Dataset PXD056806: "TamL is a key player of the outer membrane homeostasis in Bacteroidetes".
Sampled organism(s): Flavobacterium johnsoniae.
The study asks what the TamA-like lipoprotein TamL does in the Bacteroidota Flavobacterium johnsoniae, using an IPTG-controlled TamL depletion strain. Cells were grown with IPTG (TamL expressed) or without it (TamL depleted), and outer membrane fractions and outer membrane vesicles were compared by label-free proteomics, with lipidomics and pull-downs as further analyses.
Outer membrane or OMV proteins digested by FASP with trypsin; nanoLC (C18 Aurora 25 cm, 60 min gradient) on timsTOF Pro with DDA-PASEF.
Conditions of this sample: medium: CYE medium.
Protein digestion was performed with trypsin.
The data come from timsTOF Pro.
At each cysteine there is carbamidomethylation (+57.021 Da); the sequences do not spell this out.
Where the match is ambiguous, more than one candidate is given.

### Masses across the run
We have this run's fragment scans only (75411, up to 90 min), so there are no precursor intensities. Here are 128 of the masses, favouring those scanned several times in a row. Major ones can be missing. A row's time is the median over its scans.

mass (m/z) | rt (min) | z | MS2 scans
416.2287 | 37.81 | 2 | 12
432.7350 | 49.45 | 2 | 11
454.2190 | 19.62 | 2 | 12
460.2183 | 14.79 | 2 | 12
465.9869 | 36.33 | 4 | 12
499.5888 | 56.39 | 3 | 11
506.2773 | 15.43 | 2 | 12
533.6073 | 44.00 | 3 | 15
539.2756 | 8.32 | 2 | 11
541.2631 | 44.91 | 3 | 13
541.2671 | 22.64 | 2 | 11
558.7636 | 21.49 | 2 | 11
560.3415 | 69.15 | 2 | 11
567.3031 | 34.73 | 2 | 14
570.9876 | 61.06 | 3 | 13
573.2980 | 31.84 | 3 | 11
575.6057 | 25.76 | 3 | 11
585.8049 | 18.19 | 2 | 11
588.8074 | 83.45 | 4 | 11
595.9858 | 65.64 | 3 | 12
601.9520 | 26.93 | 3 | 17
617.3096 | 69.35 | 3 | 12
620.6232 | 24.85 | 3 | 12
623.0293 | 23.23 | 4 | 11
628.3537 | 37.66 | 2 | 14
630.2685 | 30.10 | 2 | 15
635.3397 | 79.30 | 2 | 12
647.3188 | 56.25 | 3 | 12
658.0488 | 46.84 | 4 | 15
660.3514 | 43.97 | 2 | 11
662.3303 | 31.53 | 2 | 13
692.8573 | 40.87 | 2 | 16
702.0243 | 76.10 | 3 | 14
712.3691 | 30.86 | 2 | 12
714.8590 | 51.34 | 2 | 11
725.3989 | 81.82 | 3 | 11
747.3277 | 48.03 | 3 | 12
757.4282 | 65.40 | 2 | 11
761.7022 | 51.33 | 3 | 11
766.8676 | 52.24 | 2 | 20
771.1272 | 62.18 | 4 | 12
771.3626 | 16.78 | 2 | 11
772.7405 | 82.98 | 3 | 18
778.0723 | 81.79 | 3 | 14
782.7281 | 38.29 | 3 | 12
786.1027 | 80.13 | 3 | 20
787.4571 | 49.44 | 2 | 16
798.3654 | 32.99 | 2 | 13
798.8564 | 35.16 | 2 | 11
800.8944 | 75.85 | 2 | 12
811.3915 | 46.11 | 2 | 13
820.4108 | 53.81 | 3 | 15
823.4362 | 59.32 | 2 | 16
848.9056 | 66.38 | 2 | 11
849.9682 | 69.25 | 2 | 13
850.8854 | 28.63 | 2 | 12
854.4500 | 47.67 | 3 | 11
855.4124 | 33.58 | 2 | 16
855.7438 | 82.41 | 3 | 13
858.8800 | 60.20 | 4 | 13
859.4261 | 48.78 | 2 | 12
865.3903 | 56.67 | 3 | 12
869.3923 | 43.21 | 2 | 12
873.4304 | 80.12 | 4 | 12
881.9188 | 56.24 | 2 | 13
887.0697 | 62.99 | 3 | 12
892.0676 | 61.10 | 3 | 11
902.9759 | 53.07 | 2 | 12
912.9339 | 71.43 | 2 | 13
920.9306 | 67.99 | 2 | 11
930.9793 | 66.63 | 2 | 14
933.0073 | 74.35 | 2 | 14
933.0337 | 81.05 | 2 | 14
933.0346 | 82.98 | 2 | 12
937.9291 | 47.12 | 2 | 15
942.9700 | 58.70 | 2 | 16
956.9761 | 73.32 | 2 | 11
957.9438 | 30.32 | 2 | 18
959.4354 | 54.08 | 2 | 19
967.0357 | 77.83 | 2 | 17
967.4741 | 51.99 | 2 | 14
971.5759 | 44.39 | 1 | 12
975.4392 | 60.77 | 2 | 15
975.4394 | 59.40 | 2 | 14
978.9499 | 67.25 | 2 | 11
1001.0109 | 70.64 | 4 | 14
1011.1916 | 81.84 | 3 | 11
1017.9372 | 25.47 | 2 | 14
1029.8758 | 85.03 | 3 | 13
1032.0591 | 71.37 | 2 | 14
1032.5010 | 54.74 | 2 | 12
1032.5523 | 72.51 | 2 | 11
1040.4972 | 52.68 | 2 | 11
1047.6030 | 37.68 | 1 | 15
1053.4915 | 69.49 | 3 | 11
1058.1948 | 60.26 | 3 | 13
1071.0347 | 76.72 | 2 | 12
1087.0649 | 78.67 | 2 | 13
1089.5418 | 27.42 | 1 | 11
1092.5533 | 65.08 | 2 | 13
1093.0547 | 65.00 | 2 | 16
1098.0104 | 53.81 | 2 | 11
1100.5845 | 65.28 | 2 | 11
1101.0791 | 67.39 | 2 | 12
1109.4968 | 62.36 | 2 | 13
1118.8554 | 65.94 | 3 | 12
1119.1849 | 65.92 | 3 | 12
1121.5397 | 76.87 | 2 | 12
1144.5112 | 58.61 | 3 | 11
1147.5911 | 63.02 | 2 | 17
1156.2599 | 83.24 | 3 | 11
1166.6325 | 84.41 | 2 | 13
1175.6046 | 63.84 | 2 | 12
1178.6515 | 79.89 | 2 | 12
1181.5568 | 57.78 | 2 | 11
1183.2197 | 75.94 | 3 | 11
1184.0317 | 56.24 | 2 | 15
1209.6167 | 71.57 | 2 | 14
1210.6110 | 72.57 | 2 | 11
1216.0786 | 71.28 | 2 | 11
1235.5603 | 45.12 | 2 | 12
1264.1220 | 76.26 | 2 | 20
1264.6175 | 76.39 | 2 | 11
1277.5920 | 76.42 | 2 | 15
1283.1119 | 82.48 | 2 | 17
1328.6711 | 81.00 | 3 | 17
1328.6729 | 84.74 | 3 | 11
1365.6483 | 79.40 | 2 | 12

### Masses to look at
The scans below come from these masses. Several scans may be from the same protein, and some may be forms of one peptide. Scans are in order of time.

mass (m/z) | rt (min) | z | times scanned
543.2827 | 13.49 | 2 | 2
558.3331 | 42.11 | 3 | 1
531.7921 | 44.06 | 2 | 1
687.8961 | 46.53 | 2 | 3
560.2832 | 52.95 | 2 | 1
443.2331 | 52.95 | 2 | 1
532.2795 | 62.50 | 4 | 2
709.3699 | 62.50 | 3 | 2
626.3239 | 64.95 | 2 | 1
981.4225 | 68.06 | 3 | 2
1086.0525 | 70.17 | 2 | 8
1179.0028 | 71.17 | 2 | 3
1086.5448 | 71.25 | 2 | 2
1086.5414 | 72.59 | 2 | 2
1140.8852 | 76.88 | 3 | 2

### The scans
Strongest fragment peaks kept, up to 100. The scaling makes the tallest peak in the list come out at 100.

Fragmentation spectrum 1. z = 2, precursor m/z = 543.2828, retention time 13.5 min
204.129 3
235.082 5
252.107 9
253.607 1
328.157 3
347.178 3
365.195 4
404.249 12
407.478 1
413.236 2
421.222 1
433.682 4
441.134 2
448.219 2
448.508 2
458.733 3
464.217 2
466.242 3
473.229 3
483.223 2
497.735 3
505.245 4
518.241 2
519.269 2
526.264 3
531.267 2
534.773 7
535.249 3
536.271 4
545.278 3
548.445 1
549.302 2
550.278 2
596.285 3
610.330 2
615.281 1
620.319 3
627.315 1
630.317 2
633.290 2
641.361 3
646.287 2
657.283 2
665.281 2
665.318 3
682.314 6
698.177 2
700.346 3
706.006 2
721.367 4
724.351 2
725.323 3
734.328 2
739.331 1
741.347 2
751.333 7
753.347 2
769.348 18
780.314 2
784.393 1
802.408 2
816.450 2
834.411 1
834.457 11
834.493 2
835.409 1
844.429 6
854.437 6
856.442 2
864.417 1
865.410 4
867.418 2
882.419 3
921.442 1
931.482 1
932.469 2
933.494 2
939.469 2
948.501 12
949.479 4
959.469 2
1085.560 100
Identified fragments:
404.25: y4
519.27: y5
620.32: y6
721.37: y7
834.46: y8
948.50: y9
252.11: b2
365.20: b3
466.24: b4
682.31: b6
769.35: b7
882.42: b8
939.47: b9
816.45: y8-H2O
931.48: y9-NH3
235.08: b2-NH3
347.18: b3-H2O
665.28: b6-NH3
751.33: b7-H2O
864.42: b8-H2O
865.41: b8-NH3
921.44: b9-H2O
741.35: a7
854.44: a8
534.77: prec-NH3²⁺
1085.56: prec
Putative IDs:
  HNITTDSLGK (99%)

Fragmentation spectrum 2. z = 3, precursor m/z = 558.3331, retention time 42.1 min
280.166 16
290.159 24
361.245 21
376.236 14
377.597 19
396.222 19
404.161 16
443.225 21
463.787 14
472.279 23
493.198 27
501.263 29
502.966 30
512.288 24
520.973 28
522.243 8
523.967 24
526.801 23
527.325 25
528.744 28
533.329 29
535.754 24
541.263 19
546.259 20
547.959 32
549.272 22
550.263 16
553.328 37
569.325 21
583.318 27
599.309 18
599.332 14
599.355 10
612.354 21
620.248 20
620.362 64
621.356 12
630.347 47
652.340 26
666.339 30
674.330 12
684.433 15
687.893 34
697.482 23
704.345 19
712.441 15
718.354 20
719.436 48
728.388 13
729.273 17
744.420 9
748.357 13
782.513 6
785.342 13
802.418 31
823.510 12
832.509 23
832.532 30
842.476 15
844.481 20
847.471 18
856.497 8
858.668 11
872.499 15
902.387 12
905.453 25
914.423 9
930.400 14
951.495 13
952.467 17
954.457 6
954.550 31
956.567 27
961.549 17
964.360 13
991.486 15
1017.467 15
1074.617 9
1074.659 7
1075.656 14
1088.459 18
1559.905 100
Identified fragments:
361.25: y3
533.33: y5
620.36: y6
719.44: y7
832.51: y8
961.55: y9
1074.66: y10
687.89: y13²⁺
1559.91: y15
599.36: b6
712.44: b7
954.55: b9
527.33: b10²⁺
621.36: b12²⁺
472.28: y9-H2O²⁺
396.22: b4-H2O
612.35: b12-H2O²⁺
Putative IDs:
  IGKDGKIEIVSTATIK (99%)

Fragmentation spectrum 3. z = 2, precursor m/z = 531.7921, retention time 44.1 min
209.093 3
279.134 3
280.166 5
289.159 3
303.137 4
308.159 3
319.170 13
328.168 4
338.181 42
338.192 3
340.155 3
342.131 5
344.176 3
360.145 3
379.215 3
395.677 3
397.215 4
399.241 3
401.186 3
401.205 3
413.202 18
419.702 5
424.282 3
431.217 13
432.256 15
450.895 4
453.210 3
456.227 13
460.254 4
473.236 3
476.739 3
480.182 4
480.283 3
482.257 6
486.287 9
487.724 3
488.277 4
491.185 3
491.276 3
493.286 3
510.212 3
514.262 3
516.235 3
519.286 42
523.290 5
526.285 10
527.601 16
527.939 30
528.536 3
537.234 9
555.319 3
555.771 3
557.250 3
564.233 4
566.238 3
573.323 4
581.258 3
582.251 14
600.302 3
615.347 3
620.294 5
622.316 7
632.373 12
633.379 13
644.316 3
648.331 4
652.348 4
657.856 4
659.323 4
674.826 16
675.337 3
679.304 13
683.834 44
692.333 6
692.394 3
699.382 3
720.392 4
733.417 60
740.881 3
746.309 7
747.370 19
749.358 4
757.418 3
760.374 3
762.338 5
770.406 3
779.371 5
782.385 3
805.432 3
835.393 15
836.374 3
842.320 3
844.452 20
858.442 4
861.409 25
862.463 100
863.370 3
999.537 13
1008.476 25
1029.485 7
Identified fragments:
319.17: y3
432.26: y4
519.29: y5
632.37: y6
733.42: y7
862.46: y8
488.28: y9²⁺
431.22: b4
615.35: y6-NH3
844.45: y8-H2O
413.20: b4-H2O
526.29: b5-H2O
Putative IDs:
  SIETISLSGR (99%)

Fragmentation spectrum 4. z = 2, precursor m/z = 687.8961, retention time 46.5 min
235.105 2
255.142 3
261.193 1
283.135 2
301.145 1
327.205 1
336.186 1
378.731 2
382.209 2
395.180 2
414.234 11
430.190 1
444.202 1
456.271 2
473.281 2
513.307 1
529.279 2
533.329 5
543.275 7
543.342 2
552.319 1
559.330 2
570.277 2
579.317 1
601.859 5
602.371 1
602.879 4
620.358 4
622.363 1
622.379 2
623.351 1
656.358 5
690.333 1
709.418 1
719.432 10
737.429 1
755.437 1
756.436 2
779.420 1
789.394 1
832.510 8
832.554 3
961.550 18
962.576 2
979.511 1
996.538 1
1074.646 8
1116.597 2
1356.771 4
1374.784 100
Relative to scan 2, this peptide measures about 298.20 Da lighter. Shared peaks include that scan's y5, y6, y7, y8, y9 and y10. Moved by the same mass: that scan's b7 to 414.23 (b4 here), b9 to 656.36 (b6 here).
Identified fragments:
533.33: y5
620.36: y6
719.43: y7
832.51: y8
961.55: y9
1074.65: y10
601.86: y11²⁺
414.23: b4
543.28: b5
656.36: b6
755.44: b7
283.14: b3-H2O
737.43: b7-H2O
996.54: b10-H2O
1374.78: prec
Putative IDs:
  DGKIEIVSTATIK (99%)

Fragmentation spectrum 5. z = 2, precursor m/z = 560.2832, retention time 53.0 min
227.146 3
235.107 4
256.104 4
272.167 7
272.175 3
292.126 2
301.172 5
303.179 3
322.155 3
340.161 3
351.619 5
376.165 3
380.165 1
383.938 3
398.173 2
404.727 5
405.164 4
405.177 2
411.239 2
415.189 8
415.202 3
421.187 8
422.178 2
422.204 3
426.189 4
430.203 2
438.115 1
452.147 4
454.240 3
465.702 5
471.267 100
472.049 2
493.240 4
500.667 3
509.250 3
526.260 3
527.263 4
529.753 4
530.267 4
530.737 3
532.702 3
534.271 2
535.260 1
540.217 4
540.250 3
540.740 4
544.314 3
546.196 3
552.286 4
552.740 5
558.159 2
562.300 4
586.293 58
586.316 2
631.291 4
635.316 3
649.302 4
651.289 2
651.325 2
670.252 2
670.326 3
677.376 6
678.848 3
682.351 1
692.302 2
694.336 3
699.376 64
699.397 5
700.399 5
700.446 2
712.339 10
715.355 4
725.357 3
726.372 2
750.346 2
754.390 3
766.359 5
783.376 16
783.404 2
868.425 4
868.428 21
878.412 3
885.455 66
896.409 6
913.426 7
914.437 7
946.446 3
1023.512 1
Identified fragments:
303.18: y2
471.27: y4
586.29: y5
699.38: y6
885.46: y7
235.11: b2
421.19: b3
534.27: b4
649.30: b5
454.24: y4-NH3
682.35: y6-NH3
868.43: y7-NH3
631.29: b5-H2O
Putative IDs:
  AYWLDPAQR (99%)
Apparently also in the isolation window: GFEAWTSYR (2+, m/z 558.76): b4 405.18, y4 526.26, b6 692.30, y5 712.34, y6 783.38

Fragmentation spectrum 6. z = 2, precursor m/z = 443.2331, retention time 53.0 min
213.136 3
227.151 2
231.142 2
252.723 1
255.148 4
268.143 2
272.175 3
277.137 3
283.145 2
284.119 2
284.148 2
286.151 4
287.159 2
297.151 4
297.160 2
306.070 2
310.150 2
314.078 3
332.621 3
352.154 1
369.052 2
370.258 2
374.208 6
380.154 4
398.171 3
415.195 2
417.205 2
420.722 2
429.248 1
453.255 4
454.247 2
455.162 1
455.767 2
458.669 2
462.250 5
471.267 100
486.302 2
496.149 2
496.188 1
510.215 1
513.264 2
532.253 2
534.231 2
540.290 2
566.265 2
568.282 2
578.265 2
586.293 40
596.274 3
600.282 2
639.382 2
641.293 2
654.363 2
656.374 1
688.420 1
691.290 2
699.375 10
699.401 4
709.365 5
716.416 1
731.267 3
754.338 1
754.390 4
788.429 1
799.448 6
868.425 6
Relative to scan 5, this peptide measures about 234.10 Da lighter. Recurring here: that scan's y4, y5 and y6. Shifted by that mass: that scan's b5 to 415.20 (b3 here).
Identified fragments:
374.21: y3
471.27: y4
586.29: y5
699.38: y6
415.20: b3
286.15: y2-NH3
453.26: y4-H2O
568.28: y5-H2O
272.18: a2
Putative IDs:
  WLDPAQR (98%)

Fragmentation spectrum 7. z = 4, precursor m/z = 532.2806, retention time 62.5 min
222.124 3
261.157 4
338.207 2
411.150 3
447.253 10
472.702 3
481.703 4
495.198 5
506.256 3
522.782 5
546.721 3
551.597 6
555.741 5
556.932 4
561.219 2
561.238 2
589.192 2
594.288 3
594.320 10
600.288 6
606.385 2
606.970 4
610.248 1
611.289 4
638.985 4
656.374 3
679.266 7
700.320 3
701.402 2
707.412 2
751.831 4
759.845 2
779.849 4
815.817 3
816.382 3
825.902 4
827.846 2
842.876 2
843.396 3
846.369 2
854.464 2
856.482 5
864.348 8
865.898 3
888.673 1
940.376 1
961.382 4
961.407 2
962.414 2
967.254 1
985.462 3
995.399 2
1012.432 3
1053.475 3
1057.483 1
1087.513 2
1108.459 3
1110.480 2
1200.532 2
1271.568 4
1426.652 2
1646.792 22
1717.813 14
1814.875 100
Identified fragments:
447.25: y4
594.32: y5
707.41: y6
854.46: y7
1646.79: y13
1717.81: y14
1814.88: y15
261.16: int(FI)
Putative IDs:
  VLVPANYDREDFIFGKDK (90%)

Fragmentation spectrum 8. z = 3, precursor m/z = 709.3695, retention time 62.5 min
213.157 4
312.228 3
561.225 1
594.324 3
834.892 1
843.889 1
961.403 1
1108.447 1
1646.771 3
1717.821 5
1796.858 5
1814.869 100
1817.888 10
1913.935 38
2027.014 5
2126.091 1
Same neutral mass as scan 7, in a different charge state and at about the same time. Shared peaks include that scan's y5, y13, y14 and y15.
Identified fragments:
594.32: y5
1646.77: y13
1717.82: y14
1814.87: y15
1913.94: y16
2027.01: y17
213.16: b2
312.23: b3
1796.86: y15-H2O
2126.09: prec
561.23: int(PANYD)
Putative IDs:
  VLVPANYDREDFIFGKDK (90%)

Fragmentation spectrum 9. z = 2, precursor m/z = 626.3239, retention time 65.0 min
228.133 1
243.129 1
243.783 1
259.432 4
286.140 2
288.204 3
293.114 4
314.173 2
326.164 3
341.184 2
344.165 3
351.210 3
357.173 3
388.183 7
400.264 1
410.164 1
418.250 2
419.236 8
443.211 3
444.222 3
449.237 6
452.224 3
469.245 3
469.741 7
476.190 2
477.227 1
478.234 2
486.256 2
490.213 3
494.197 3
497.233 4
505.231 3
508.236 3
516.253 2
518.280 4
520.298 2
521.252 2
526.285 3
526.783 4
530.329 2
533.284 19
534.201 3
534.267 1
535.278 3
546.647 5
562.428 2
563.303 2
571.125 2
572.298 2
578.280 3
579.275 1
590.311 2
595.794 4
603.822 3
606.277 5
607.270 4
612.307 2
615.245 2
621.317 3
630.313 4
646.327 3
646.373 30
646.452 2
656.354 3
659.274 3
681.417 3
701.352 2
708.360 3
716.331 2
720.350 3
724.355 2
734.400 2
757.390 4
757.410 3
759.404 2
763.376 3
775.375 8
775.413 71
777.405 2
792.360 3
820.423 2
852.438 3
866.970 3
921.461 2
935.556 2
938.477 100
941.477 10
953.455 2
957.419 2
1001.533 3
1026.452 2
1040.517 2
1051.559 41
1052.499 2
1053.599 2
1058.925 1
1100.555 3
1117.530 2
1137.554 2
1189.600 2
Identified fragments:
288.20: y2
419.24: y3
533.28: y4
646.37: y5
775.41: y6
938.48: y7
469.74: y7²⁺
1051.56: y8
526.29: y8²⁺
314.17: b3
477.23: b4
606.28: b5
516.25: y4-NH3
757.41: y6-H2O
921.46: y7-NH3
701.35: b6-H2O
449.24: a4
578.28: a5
228.13: int(IN)
293.11: int(YE)
Putative IDs:
  AEIYEINMLR (99%)

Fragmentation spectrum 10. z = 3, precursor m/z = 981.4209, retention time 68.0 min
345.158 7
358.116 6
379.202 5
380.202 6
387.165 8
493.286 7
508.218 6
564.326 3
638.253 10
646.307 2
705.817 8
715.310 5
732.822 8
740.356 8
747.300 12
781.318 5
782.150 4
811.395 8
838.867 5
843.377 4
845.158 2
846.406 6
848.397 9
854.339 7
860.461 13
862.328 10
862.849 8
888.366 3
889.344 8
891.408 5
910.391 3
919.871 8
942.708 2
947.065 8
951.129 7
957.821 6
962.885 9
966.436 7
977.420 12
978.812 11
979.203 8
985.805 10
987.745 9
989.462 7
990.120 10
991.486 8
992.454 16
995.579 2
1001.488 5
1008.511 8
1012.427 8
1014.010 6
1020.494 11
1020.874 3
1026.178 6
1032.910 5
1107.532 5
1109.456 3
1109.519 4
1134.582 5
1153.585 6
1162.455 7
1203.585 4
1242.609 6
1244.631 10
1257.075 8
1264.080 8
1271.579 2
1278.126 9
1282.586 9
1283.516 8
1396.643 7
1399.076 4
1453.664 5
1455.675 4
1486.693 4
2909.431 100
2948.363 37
Identified fragments:
379.20: y3
860.46: y8
1020.49: y9
1107.53: y10
811.40: y15²⁺
891.41: y16²⁺
1257.08: y22²⁺
715.31: b6
1203.59: y11-NH3
1032.91: b18-H2O²⁺
Putative IDs:
  DEQGRENCTACGLCALSCPAEAITMK (90%)

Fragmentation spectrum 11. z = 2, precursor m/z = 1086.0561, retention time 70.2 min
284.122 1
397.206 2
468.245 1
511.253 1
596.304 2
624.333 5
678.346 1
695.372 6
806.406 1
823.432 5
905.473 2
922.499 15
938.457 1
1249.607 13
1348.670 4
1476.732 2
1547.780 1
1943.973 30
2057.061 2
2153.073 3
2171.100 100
Identified fragments:
938.46: y7
1249.61: y10
1348.67: y11
1476.73: y12
1547.78: y13
1943.97: y17
2057.06: y18
511.25: b5
624.33: b6
695.37: b7
823.43: b8
922.50: b9
678.35: b7-NH3
806.41: b8-NH3
905.47: b9-NH3
2171.10: prec
284.12: int(PGE)
397.21: int(LPGE)
468.25: int(PGEIA)
596.30: int(PGEIAQ)
Putative IDs:
  NLPGEIAQVPVDEQETYLR (90%)

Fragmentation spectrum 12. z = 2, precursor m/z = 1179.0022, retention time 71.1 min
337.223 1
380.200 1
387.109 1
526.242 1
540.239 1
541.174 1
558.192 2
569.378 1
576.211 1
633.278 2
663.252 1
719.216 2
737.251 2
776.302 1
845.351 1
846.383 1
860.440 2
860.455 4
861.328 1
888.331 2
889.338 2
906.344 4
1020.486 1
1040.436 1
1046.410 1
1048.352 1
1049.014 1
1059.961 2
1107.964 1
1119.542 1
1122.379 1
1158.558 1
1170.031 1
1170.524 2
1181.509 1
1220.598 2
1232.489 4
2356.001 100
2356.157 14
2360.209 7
Identified fragments:
860.46: y8
1020.49: y9
1220.60: y11
576.21: b5
906.34: b8
558.19: b5-H2O
719.22: b6-NH3
888.33: b8-H2O
1232.49: b11-H2O
Putative IDs:
  ENCTACGLCALSCPAEAITMK (90%)

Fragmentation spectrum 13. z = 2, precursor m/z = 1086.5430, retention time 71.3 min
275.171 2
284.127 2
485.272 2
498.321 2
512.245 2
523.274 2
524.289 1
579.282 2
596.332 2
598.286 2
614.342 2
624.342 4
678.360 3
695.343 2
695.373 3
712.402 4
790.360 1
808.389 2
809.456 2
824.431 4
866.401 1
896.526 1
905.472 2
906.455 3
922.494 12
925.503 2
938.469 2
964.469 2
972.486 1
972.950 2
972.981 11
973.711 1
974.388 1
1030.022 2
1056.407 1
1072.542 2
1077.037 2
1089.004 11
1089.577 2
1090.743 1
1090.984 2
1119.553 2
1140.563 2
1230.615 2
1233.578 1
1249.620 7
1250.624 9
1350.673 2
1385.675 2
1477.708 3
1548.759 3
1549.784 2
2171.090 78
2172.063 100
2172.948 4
Relative to scan 11, this peptide measures about 0.97 Da heavier. Recurring here: that scan's b6, b7, y7 and y10. Moved by the same mass: scan 11's y12 to 1477.71, y13 to 1548.76.
Identified fragments:
938.47: y7
1249.62: y10
1477.71: y12
1548.76: y13
972.98: y17²⁺
624.34: b6
695.37: b7
824.43: b8
964.47: y17-NH3²⁺
678.36: b7-NH3
905.47: b9-H2O
906.46: b9-NH3
1250.62: y10 M+1
Putative IDs:
  NLPGEIAQ[Deamidated]VPVDEQETYLR (85%)
  anything else (15%)

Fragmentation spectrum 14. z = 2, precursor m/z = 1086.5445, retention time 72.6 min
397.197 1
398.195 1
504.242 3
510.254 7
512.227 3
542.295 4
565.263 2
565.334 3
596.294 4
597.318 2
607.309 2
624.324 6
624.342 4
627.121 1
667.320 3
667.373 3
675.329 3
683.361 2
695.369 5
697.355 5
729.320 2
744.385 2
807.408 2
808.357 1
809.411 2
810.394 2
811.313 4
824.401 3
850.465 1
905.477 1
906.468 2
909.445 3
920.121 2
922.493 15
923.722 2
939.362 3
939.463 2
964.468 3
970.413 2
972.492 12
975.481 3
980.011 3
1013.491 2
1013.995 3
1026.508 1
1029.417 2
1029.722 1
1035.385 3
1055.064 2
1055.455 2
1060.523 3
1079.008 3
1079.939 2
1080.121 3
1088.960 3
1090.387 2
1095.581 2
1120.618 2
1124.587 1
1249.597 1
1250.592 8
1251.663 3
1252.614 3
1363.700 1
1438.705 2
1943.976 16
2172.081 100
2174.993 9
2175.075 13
Identified fragments:
809.41: y6
1249.60: y10
1943.98: y17
972.49: y17²⁺
624.34: b6
695.37: b7
922.49: b9
607.31: b6-NH3
905.48: b9-NH3
667.37: a7
1250.59: y10 M+1
Putative IDs:
  NLPGEIAQVPVDEQETYLR selected as M+1 (75%)
  anything else (25%)

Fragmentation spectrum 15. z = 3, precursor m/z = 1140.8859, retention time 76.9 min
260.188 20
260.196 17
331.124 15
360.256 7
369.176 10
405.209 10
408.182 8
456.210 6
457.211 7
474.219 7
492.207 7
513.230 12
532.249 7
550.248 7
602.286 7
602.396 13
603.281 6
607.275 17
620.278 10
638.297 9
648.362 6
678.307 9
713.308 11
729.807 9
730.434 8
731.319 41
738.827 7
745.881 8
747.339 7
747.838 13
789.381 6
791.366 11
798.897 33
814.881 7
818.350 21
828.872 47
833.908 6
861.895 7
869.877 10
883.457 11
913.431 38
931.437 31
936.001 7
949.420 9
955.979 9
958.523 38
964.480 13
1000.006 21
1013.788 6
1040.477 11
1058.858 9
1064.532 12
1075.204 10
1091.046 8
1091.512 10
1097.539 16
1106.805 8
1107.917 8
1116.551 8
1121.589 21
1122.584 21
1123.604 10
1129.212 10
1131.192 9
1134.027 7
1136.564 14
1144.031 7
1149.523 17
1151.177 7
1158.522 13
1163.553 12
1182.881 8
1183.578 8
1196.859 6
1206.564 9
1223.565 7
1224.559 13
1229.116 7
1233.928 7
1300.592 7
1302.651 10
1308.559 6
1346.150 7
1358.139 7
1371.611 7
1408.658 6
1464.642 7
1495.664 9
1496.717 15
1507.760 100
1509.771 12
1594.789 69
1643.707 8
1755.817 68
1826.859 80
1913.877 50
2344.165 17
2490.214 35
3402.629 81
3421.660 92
Identified fragments:
260.20: y2
730.43: y6
958.52: y9
1121.59: y10
1507.76: y14
1594.79: y15
964.48: y18²⁺
1000.01: y19²⁺
1064.53: y20²⁺
2490.21: y23
331.12: b3
602.29: b6
731.32: b7
818.35: b8
931.44: b9
1755.82: b16
1826.86: b17
1913.88: b18
745.88: y14-NH3²⁺
789.38: y15-NH3²⁺
955.98: y18-NH3²⁺
1163.55: y22-NH3²⁺
513.23: b5-H2O
713.31: b7-H2O
913.43: b9-H2O
492.21: int(FNTE)
550.25: int(PSTTY)
607.28: int(PSTTYG)
1122.58: y10 M+1
Putative IDs:
  TNDVTAESLFNTEAYVASPSTTYGGNEELVLK (90%)

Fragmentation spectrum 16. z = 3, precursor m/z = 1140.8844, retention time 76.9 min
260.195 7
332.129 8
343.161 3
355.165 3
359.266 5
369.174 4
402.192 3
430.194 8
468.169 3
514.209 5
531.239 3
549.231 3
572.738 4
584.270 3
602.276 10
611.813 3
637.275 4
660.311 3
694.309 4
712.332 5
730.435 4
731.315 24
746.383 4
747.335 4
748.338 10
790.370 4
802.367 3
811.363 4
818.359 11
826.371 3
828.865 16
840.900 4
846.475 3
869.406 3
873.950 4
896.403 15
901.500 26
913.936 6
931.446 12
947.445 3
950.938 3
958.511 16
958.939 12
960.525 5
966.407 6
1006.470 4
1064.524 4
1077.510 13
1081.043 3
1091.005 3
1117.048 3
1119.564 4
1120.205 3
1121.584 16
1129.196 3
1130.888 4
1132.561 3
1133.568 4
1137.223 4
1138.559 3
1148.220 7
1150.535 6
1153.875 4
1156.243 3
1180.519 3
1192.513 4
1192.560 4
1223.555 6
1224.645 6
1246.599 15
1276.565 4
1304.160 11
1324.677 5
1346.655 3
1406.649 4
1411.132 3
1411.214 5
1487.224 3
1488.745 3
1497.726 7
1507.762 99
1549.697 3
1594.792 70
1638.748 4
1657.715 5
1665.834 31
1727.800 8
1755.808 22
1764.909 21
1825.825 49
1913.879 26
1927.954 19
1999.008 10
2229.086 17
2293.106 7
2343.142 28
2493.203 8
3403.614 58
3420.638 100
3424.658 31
Same precursor as scan 15 and at about the same time. Shared peaks include scan 15's b18, y2, y6, y9, y10, y14, y15 and y20²⁺.
Identified fragments:
260.20: y2
359.27: y3
730.44: y6
901.50: y8
958.51: y9
1121.58: y10
611.81: y11²⁺
1507.76: y14
1594.79: y15
1665.83: y16
1764.91: y17
1927.95: y18
1999.01: y19
1064.52: y20²⁺
2229.09: y21
2343.14: y22
430.19: b4
531.24: b5
602.28: b6
731.32: b7
818.36: b8
931.45: b9
1192.56: b11
1755.81: b16
1913.88: b18
873.95: y17-H2O²⁺
1487.22: y28-H2O²⁺
514.21: b5-NH3
584.27: b6-H2O
1276.57: b12-NH3
1638.75: b15-H2O
3420.64: prec
343.16: int(ASPS)
Putative IDs:
  TNDVTAESLFNTEAYVASPSTTYGGNEELVLK (99%)

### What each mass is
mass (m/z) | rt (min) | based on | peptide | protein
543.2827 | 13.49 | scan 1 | HNITTDSLGK | gldJ
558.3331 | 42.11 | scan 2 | IGKDGKIEIVSTATIK | gldJ
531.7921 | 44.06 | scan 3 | SIETISLSGR | nuoI
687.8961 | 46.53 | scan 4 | DGKIEIVSTATIK | gldJ
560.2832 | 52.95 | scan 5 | AYWLDPAQR | gldJ
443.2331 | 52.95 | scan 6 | WLDPAQR | gldJ
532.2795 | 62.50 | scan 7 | VLVPANYDREDFIFGKDK | nuoI
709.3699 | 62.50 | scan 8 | VLVPANYDREDFIFGKDK | nuoI
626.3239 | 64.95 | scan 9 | AEIYEINMLR | nuoI
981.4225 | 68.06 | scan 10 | DEQGRENCTACGLCALSCPAEAITMK | nuoI
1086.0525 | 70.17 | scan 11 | NLPGEIAQVPVDEQETYLR | gldJ
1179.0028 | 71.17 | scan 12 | ENCTACGLCALSCPAEAITMK | nuoI
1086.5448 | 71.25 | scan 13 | NLPGEIAQ[Deamidated]VPVDEQETYLR | gldJ
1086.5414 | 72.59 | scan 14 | NLPGEIAQVPVDEQETYLR selected as M+1 (uncertain) | gldJ, if the peptide is right
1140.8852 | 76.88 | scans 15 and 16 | TNDVTAESLFNTEAYVASPSTTYGGNEELVLK | gldJ

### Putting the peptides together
- Scans 1, 2, 4, 5, 6, 11, 13, 15 and 16: 7 peptides of GldJ (gldJ, Q8KRM8). These scans cover residues 200-231, 391-406, 419-437, 480-489 and 520-528 of its 561 residues. Scan 14 may belong here too.
- Scans 3, 7, 8, 9, 10 and 12: 5 peptides of NADH-quinone oxidoreductase subunit I (nuoI, A0A1M5H5T6). These scans cover residues 2-11, 71-96, 114-123 and 146-163 of its 181 residues.